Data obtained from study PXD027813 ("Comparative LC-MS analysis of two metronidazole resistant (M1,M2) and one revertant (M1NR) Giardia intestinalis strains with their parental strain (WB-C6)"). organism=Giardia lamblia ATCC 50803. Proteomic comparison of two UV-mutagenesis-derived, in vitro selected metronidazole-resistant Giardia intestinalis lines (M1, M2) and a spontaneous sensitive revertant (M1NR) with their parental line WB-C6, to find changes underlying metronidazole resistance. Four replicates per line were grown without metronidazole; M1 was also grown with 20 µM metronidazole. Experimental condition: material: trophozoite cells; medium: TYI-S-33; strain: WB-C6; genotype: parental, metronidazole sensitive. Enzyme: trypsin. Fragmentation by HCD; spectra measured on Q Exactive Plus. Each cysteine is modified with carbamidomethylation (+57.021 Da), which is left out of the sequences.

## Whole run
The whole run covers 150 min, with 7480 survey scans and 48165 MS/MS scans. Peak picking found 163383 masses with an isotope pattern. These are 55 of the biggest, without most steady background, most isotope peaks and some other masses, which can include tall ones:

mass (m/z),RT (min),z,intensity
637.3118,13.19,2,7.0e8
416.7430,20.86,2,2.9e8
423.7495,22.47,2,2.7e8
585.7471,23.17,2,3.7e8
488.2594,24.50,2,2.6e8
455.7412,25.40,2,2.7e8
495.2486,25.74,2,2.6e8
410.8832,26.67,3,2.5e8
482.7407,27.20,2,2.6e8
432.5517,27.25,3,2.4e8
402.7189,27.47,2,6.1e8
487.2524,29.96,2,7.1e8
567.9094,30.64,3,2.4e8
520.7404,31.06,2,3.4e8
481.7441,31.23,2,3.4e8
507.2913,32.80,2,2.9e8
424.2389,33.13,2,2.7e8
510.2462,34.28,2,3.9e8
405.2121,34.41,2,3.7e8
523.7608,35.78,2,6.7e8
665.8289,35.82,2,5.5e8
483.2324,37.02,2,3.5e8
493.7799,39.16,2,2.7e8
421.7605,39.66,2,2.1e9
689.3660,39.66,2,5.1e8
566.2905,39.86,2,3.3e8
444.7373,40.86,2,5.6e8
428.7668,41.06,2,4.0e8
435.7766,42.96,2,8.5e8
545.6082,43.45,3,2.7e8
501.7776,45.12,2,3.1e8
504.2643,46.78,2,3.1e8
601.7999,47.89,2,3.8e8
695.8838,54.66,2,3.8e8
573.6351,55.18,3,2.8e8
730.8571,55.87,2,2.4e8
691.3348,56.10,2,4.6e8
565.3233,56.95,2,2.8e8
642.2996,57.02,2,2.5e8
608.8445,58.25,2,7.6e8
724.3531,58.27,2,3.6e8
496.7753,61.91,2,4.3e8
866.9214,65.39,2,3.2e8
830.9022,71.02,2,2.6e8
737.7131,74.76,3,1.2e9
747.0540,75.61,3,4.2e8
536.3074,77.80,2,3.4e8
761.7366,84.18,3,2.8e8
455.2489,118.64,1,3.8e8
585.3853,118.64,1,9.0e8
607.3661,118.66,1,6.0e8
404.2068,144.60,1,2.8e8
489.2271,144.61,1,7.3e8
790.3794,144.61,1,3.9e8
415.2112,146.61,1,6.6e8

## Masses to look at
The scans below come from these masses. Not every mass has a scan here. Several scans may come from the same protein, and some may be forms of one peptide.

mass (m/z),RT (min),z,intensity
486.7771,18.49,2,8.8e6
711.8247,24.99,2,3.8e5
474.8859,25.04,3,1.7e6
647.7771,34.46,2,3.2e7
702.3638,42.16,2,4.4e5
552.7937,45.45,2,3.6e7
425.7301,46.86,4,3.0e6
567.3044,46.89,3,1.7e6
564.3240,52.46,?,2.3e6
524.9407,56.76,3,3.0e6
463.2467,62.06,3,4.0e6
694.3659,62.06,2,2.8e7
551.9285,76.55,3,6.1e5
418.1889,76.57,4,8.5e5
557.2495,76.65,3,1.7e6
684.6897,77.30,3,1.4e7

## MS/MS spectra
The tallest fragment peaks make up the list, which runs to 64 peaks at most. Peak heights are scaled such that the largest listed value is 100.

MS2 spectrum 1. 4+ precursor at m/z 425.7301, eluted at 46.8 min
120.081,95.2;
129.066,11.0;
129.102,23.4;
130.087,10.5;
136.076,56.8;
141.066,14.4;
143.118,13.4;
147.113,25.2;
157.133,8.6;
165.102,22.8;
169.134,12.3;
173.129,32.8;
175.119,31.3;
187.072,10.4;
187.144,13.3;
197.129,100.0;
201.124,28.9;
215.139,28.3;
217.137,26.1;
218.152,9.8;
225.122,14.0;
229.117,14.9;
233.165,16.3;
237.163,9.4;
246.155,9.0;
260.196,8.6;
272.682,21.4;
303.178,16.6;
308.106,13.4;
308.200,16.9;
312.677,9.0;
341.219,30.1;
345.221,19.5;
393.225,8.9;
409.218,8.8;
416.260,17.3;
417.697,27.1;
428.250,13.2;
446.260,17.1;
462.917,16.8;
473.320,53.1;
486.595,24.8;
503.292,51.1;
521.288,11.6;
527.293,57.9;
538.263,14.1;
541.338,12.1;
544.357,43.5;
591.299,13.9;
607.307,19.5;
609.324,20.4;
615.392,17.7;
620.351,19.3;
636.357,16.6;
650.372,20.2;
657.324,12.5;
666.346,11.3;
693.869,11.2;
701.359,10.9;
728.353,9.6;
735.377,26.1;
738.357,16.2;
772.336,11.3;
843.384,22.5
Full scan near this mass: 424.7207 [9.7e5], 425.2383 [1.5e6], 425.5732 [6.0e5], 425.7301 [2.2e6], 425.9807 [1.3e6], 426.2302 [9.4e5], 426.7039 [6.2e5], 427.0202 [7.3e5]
Suggested sequence: ELADLREEEAAGLRK
Estimated confidence: very high
Source protein: Axoneme-associated protein GASP-180 (GL50803_0016745, A8BBT5)
Fragment assignments: 129.10 y_1-H2O, 130.09 y_1-NH3, 147.11 y_1, 215.14 a_2, 225.12 b_2-H2O, 237.16 y_4^2, 272.68 y_5^2, 308.20 y_6^2, 462.92 y_12^3, 473.32 y_4, 486.60 y_13^3, 544.36 y_5, 615.39 y_6, 636.36 y_11^2, 693.87 y_12^2

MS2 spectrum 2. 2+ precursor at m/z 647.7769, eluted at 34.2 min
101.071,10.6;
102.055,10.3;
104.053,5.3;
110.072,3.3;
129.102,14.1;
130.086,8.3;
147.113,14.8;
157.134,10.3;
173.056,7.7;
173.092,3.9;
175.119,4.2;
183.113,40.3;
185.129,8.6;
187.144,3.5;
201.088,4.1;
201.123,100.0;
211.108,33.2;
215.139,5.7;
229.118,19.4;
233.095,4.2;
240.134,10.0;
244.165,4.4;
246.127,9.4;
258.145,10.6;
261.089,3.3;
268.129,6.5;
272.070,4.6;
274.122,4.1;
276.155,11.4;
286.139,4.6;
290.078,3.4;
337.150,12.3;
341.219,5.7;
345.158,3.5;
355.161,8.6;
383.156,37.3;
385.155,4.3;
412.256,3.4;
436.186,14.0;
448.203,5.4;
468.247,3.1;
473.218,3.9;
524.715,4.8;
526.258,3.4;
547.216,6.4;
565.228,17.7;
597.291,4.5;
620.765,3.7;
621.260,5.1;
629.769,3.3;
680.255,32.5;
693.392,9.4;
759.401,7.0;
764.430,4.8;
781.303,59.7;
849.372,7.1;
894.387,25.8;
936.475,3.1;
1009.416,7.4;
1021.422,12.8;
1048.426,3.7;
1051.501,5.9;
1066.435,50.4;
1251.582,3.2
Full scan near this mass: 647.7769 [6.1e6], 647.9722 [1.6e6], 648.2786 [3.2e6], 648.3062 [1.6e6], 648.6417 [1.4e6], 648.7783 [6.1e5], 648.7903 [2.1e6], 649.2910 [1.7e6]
Suggested sequence: EVGDLTDECEK
Estimated confidence: very high
Source protein: Axoneme-associated protein GASP-180 (GL50803_0016745, A8BBT5)
Fragment assignments: 102.06 a_1, 129.10 y_1-H2O, 130.09 y_1-NH3, 147.11 y_1, 173.06 internal GD, 187.14 internal LT-CO, 201.12 a_2, 211.11 b_2-H2O, 215.14 internal LT, 229.12 b_2, 258.15 a_3, 268.13 b_3-H2O, 272.07 internal EC-H2O, 276.16 y_2, 286.14 b_3, 290.08 internal EC, 383.16 b_4-H2O, 436.19 y_3, 524.72 y_9-H2O^2, 547.22 y_4-H2O, 565.23 y_4, 597.29 b_6-H2O, 680.26 y_5, 781.30 y_6, 894.39 y_7, 1009.42 y_8, 1048.43 y_9-H2O, 1066.44 y_9

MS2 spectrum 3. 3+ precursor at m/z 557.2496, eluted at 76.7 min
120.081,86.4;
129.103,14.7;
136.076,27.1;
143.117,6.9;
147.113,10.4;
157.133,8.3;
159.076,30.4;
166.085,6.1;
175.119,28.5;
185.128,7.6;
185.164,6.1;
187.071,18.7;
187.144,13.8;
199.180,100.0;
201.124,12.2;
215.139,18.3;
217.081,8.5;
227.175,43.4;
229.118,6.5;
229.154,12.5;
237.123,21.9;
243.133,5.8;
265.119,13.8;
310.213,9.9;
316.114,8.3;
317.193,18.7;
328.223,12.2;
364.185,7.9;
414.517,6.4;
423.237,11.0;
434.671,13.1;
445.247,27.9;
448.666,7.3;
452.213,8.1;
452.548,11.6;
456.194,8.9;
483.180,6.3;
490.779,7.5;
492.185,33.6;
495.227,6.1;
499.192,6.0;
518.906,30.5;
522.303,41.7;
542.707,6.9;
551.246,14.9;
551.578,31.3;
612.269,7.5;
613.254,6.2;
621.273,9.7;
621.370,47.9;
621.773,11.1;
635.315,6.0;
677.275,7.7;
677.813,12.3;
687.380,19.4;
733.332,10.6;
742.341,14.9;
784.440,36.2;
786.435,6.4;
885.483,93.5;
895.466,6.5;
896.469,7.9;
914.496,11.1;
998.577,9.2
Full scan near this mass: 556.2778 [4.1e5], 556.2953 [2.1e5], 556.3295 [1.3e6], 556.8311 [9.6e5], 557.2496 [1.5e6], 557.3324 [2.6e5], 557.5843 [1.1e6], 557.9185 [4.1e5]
Suggested sequence: DAEISNLSDELQAAR, carrying a calcium ion in place of two protons (+37.947 Da) at an undetermined site
Estimated confidence: high
Source protein: Axoneme-associated protein GASP-180 (GL50803_0016745, A8BBT5)
Fragment assignments: 159.08 a_2, 175.12 y_1, 187.07 b_2, 316.11 b_3, 317.19 y_3, 445.25 y_4, 452.21 y_12^3, 452.55 y_12^3+i, 495.23 y_13^3, 518.91 y_14^3, 551.25 precursor-H2O^3, 551.58 precursor-NH3^3, 612.27 b_6-H2O, 613.25 b_6-NH3, 621.27 y_11^2, 621.77 y_11^2+i, 677.81 y_12^2, 687.38 y_6, 733.33 y_13-H2O^2, 742.34 y_13^2

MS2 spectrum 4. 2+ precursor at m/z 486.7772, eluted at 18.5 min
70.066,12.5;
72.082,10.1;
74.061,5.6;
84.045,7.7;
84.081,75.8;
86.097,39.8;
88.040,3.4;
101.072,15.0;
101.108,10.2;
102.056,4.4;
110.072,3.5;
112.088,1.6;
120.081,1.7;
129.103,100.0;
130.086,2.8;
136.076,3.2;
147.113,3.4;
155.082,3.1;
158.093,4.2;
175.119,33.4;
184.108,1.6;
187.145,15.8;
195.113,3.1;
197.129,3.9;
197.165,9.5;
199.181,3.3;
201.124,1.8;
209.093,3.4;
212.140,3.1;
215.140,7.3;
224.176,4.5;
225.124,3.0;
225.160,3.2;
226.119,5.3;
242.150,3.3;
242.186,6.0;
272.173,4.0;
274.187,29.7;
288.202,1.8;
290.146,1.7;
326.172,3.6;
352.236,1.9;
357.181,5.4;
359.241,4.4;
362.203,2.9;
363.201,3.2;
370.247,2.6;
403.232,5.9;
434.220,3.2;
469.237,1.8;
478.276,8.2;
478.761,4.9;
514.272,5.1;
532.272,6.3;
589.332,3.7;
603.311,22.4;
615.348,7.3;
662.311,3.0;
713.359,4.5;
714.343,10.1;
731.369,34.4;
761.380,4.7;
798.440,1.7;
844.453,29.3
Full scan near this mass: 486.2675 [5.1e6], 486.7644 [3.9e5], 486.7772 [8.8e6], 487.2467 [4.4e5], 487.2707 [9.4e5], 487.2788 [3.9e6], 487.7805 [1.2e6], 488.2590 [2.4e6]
Suggested sequence: KLQAEIDR
Estimated confidence: very high
Source protein: Axoneme-associated protein GASP-180 (GL50803_0016745, A8BBT5)
Fragment assignments: 84.05 imm. E-H2O, 84.08 imm. K-NH3, 86.10 imm. L/I, 88.04 imm. D, 101.07 imm. Q, 101.11 a_1, 102.06 imm. E, 112.09 imm. R-NH3, 158.09 y_1-NH3, 175.12 y_1, 212.14 b_4-H2O^2, 224.18 b_2-H2O, 225.16 b_2-NH3, 242.19 b_2, 290.15 y_2, 352.24 b_3-H2O, 357.18 y_6-H2O^2, 370.25 b_3, 403.23 y_3, 532.27 y_4, 603.31 y_5, 713.36 y_6-H2O, 714.34 y_6-NH3, 731.37 y_6, 798.44 b_7, 844.45 y_7

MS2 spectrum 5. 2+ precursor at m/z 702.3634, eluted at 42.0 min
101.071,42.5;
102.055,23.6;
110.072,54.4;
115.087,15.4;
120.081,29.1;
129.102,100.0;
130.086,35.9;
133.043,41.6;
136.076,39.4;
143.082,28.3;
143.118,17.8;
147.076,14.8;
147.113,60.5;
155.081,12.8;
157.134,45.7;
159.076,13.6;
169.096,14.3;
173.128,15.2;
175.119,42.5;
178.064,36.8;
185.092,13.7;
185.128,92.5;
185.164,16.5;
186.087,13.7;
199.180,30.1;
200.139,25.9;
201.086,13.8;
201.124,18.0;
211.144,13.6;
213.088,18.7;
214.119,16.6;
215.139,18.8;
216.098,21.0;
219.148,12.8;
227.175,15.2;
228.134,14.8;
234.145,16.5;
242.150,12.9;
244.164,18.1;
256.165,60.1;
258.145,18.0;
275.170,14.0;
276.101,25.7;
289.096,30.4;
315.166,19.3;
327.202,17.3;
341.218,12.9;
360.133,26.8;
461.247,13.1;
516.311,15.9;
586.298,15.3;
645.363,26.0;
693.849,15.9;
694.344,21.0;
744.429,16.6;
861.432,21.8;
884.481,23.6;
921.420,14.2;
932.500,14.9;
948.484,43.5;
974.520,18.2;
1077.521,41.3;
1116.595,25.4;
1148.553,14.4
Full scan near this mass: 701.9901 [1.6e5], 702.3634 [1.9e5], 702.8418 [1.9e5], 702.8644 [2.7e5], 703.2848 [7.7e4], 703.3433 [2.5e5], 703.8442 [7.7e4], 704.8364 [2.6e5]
Suggested sequence: LAAAEGM[Oxidation]VEQLQK
Estimated confidence: very high
Source protein: Axoneme-associated protein GASP-180 (GL50803_0016745, A8BBT5)
Fragment assignments: 101.07 imm. Q, 102.06 imm. E, 129.10 y_1-H2O, 130.09 y_1-NH3, 147.11 y_1, 157.13 a_2, 185.13 b_2, 214.12 internal AAA, 256.17 b_3, 258.15 y_2-NH3, 275.17 y_2, 327.20 b_4, 516.31 y_4, 645.36 y_5, 693.85 precursor-NH3^2, 744.43 y_6, 884.48 y_8-CH4SO, 948.48 y_8, 1077.52 y_9, 1148.55 y_10

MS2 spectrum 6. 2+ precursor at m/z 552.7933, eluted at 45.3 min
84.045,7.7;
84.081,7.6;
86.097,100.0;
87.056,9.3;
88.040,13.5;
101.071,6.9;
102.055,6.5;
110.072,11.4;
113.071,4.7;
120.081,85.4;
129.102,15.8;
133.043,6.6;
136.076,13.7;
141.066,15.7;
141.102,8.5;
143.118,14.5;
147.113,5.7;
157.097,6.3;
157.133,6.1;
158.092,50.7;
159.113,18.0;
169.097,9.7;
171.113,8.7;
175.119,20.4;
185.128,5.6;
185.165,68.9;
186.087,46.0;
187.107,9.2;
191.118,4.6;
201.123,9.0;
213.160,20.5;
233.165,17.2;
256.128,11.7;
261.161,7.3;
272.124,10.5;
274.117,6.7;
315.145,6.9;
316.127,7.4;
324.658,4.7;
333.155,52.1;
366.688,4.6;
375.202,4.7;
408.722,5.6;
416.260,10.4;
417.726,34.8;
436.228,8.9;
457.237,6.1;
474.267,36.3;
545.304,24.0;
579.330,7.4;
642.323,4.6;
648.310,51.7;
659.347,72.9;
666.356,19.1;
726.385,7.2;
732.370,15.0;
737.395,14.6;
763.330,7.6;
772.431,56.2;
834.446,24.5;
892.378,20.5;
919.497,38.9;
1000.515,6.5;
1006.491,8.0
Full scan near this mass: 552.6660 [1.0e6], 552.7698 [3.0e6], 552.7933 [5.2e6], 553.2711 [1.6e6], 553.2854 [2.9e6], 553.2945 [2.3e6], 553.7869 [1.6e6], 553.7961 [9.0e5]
Suggested sequence: NAFLNAPTTR
Estimated confidence: very high
Source protein: Axoneme-associated protein GASP-180 (GL50803_0016745, A8BBT5)
Fragment assignments: 86.10 imm. L/I, 87.06 a_1, 120.08 imm. F, 141.10 internal AP-CO, 158.09 a_2, 169.10 internal AP, 175.12 y_1, 186.09 b_2, 233.17 internal FL-CO, 261.16 internal FL, 315.15 b_3-H2O, 316.13 b_3-NH3, 333.16 b_3, 375.20 internal FLN, 457.24 y_4-NH3, 474.27 y_4, 545.30 y_5, 642.32 y_6-NH3, 659.35 y_6, 772.43 y_7, 919.50 y_8

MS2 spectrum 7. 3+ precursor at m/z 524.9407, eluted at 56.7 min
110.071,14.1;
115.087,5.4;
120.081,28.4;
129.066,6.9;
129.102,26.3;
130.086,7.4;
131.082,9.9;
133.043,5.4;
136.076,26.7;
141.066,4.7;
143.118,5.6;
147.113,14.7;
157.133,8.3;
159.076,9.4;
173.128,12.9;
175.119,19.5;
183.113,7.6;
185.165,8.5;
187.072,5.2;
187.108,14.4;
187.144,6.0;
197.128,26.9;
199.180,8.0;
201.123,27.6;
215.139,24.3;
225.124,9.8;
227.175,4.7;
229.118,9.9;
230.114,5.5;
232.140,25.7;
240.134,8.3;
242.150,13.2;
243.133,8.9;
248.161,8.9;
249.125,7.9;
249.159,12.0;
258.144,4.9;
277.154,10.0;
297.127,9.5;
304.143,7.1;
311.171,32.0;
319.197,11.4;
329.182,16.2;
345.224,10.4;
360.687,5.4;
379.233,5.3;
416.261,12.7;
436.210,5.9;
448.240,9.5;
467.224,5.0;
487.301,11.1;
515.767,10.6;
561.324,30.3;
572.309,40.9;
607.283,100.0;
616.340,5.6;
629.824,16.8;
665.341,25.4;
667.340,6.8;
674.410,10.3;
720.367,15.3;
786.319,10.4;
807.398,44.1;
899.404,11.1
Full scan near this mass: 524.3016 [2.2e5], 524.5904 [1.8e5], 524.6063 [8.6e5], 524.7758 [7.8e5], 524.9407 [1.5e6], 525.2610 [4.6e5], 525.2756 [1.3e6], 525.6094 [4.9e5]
Suggested sequence: ELADLREEEAAGLR via the M+1 peak
Estimated confidence: very high
Source protein: Axoneme-associated protein GASP-180 (GL50803_0016745, A8BBT5)
Fragment assignments: 175.12 y_1, 215.14 a_2, 225.12 b_2-H2O, 242.15 internal AGL, 243.13 b_2, 345.22 y_3, 416.26 y_4, 487.30 y_5, 515.77 y_9^2, 572.31 y_10^2, 616.34 y_6, 629.82 y_11^2, 665.34 y_12^2

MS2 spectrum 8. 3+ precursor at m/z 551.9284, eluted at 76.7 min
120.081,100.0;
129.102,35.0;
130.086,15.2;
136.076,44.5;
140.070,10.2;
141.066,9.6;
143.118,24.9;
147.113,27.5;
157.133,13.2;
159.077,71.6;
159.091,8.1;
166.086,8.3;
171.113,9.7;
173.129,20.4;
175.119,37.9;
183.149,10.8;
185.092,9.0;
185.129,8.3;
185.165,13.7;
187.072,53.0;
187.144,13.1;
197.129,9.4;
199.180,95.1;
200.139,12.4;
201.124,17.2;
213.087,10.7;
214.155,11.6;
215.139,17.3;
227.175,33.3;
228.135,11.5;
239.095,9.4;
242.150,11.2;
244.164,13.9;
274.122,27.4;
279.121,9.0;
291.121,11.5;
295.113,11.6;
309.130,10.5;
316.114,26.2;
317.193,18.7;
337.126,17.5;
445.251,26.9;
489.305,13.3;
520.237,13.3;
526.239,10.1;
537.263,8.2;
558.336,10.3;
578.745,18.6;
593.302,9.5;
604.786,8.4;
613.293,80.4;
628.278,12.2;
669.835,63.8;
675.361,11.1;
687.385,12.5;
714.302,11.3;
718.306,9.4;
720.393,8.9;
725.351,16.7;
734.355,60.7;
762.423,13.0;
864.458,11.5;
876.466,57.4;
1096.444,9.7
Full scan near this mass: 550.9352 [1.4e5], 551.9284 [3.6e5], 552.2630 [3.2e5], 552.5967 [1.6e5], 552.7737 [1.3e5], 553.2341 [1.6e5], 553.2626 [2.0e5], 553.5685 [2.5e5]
Relative to scan 3, the neutral mass is about 15.96 Da lighter. Recurring here: that scan's b_2, b_3, y_1, y_3, y_4 and y_6. Shifted by that mass, divided by the ion's charge: that scan's y_11^2 to 613.29, y_12^2 to 669.84, y_13^2 to 734.36.
Suggested sequence: DAEISNLSDELQAAR with a sodium ion in place of a proton (+21.982 Da) (unlocalised)
Estimated confidence: high
Source protein: Axoneme-associated protein GASP-180 (GL50803_0016745, A8BBT5)
Fragment assignments: 159.08 a_2, 175.12 y_1, 187.07 b_2, 316.11 b_3, 317.19 y_3, 445.25 y_4, 558.34 y_5, 604.79 y_11-NH3^2, 613.29 y_11^2, 669.84 y_12^2, 687.39 y_6, 725.35 b_7-H2O, 734.36 y_13^2, 1096.44 b_10

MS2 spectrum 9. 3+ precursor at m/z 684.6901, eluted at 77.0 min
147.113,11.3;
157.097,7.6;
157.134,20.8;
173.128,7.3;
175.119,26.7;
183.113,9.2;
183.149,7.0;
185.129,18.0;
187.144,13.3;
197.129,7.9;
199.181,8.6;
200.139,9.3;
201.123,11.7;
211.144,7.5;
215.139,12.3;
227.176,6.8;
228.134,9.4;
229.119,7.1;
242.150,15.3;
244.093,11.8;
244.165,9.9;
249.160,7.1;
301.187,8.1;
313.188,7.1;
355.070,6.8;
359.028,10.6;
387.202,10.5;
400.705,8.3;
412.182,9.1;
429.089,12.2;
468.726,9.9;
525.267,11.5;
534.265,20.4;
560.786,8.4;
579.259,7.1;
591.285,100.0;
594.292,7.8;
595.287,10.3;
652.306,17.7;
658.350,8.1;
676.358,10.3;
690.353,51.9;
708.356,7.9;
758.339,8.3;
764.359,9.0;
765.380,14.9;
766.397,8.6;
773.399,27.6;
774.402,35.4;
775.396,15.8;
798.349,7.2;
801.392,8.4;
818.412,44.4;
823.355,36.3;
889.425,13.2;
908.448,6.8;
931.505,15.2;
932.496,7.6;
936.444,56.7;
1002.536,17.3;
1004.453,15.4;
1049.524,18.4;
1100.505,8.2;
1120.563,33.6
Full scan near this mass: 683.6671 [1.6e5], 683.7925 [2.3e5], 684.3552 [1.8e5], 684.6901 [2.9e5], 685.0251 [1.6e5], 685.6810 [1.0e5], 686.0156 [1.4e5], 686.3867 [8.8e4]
Suggested sequence: VHDLENDLIALQVGGSNTR via the M+1 peak
Estimated confidence: very high
Source protein: Axoneme-associated protein GASP-180 (GL50803_0016745, A8BBT5)
Fragment assignments: 157.10 internal VG, 157.13 internal IA-CO, 175.12 y_1, 185.13 internal IA, 199.18 internal LI-CO, 200.14 internal QV-CO, 201.12 internal DL-CO, 227.18 internal LI, 228.13 internal QV, 229.12 internal DL, 242.15 internal LQ, 244.09 internal EN, 313.19 internal ALQ, 400.71 y_8-H2O^2, 412.18 b_7^2, 468.73 b_8^2, 525.27 b_9^2, 534.27 y_5, 560.79 b_10^2, 591.29 y_6, 594.29 b_5, 690.35 y_7, 801.39 y_8-NH3, 818.41 y_8, 823.36 b_7, 908.45 a_8, 931.51 y_9, 936.44 b_8, 1002.54 y_10, 1049.52 b_9, 1120.56 b_10

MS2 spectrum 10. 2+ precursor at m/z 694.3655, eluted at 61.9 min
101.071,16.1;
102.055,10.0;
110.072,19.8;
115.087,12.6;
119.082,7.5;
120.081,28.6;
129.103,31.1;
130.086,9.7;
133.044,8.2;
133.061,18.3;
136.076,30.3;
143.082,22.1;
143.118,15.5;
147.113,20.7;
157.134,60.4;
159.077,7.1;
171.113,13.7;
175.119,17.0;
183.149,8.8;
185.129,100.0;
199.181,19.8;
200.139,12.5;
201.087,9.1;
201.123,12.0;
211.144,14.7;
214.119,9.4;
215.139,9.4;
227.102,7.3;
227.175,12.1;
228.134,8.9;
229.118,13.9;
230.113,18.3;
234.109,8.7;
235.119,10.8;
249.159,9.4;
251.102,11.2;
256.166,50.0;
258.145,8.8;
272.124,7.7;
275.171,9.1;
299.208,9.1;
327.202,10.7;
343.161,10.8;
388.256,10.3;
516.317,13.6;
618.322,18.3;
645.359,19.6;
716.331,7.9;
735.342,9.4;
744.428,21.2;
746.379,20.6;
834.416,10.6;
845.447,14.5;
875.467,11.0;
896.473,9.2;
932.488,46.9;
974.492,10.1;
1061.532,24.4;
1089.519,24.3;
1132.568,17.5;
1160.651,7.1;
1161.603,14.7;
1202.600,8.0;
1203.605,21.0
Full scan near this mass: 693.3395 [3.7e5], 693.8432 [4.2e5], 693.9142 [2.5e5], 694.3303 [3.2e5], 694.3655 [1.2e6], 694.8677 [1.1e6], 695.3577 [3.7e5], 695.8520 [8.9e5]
Relative to scan 5, this peptide measures about 16.00 Da lighter. Shared peaks include scan 5's b_2, b_3, b_4, y_1, y_2, y_4, y_5 and y_6. Shifted by that mass: scan 5's y_8 to 932.49, y_9 to 1061.53, y_10 to 1132.57.
Suggested sequence: LAAAEGMVEQLQK
Estimated confidence: very high
Source protein: Axoneme-associated protein GASP-180 (GL50803_0016745, A8BBT5)
Fragment assignments: 101.07 imm. Q, 102.06 imm. E, 115.09 internal AA-CO, 129.10 y_1-H2O, 130.09 y_1-NH3, 143.08 internal AA, 147.11 y_1, 157.13 a_2, 185.13 b_2, 201.09 internal AE, 201.12 internal VE-CO, 214.12 internal AAA, 229.12 internal VE, 256.17 b_3, 258.15 y_2-NH3, 272.12 internal AAE, 275.17 y_2, 299.21 a_4, 327.20 b_4, 343.16 internal AAAE, 388.26 y_3, 516.32 y_4, 645.36 y_5, 744.43 y_6, 875.47 y_7, 932.49 y_8, 1061.53 y_9, 1132.57 y_10, 1203.61 y_11

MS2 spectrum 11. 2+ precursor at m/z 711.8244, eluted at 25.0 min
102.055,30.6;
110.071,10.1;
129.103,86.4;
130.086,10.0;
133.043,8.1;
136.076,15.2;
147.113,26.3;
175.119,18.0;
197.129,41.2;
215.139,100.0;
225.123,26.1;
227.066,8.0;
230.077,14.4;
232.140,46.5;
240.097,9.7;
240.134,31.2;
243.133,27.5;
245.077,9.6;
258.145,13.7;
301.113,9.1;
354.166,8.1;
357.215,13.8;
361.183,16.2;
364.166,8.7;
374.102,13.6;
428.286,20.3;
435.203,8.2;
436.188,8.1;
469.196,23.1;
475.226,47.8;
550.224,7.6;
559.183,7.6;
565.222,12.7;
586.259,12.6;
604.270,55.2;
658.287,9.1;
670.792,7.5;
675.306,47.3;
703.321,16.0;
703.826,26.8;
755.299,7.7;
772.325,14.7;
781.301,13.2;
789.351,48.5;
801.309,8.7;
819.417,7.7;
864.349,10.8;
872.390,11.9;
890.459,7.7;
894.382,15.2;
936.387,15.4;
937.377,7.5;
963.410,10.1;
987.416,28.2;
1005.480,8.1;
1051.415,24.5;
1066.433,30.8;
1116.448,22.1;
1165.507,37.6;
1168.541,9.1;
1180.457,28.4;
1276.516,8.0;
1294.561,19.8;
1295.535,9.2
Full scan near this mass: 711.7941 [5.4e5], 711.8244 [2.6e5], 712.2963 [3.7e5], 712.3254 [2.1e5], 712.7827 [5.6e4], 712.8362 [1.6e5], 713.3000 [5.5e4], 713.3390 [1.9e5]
Against scan 2, the neutral mass is about 128.10 Da heavier. Shared peaks include scan 2's y_1, y_3, y_4, y_6, y_7 and y_9. Moved by the same mass: scan 2's b_2 to 357.22 (b_3 here).
Suggested sequence: KEVGDLTDECEK
Estimated confidence: very high
Source protein: Axoneme-associated protein GASP-180 (GL50803_0016745, A8BBT5)
Fragment assignments: 102.06 imm. E, 129.10 y_1-H2O, 130.09 y_1-NH3, 133.04 imm. C(cam), 147.11 y_1, 240.13 b_2-H2O, 258.15 b_2, 357.22 b_3, 436.19 y_3, 565.22 y_4, 703.32 precursor-NH3^2, 703.83 precursor-NH3^2+i, 781.30 y_6, 894.38 y_7, 1066.43 y_9, 1165.51 y_10, 1276.52 b_11, 1294.56 y_11

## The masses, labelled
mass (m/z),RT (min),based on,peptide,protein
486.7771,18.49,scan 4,KLQAEIDR,Axoneme-associated protein GASP-180 (A8BBT5)
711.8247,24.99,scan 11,KEVGDLTDECEK,Axoneme-associated protein GASP-180 (A8BBT5)
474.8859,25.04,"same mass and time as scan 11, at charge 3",KEVGDLTDECEK,Axoneme-associated protein GASP-180 (A8BBT5)
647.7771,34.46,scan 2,EVGDLTDECEK,Axoneme-associated protein GASP-180 (A8BBT5)
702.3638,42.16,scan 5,LAAAEGM[Oxidation]VEQLQK,Axoneme-associated protein GASP-180 (A8BBT5)
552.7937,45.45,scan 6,NAFLNAPTTR,Axoneme-associated protein GASP-180 (A8BBT5)
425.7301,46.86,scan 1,ELADLREEEAAGLRK,Axoneme-associated protein GASP-180 (A8BBT5)
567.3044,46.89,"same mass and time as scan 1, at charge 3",ELADLREEEAAGLRK,Axoneme-associated protein GASP-180 (A8BBT5)
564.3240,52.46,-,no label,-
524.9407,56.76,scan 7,ELADLREEEAAGLR via the M+1 peak,Axoneme-associated protein GASP-180 (A8BBT5)
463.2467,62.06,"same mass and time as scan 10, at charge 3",LAAAEGMVEQLQK,Axoneme-associated protein GASP-180 (A8BBT5)
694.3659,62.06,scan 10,LAAAEGMVEQLQK,Axoneme-associated protein GASP-180 (A8BBT5)
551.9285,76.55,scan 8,DAEISNLSDELQAAR + a sodium ion in place of a proton (+21.982 Da) (site open),Axoneme-associated protein GASP-180 (A8BBT5)
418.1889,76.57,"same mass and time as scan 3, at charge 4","DAEISNLSDELQAAR, carrying a calcium ion in place of two protons (+37.947 Da) at an undetermined site",Axoneme-associated protein GASP-180 (A8BBT5)
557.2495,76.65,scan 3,"DAEISNLSDELQAAR, carrying a calcium ion in place of two protons (+37.947 Da) at an undetermined site",Axoneme-associated protein GASP-180 (A8BBT5)
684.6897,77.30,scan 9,VHDLENDLIALQVGGSNTR via the M+1 peak,Axoneme-associated protein GASP-180 (A8BBT5)

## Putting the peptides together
- Scans 1, 2, 3, 4, 5, 6, 7, 8, 9, 10 and 11: 9 peptides of Axoneme-associated protein GASP-180 (GL50803_0016745, A8BBT5). These scans cover residues 509-523, 530-542, 544-562, 574-581, 584-609 and 612-621 of its 1039 residues.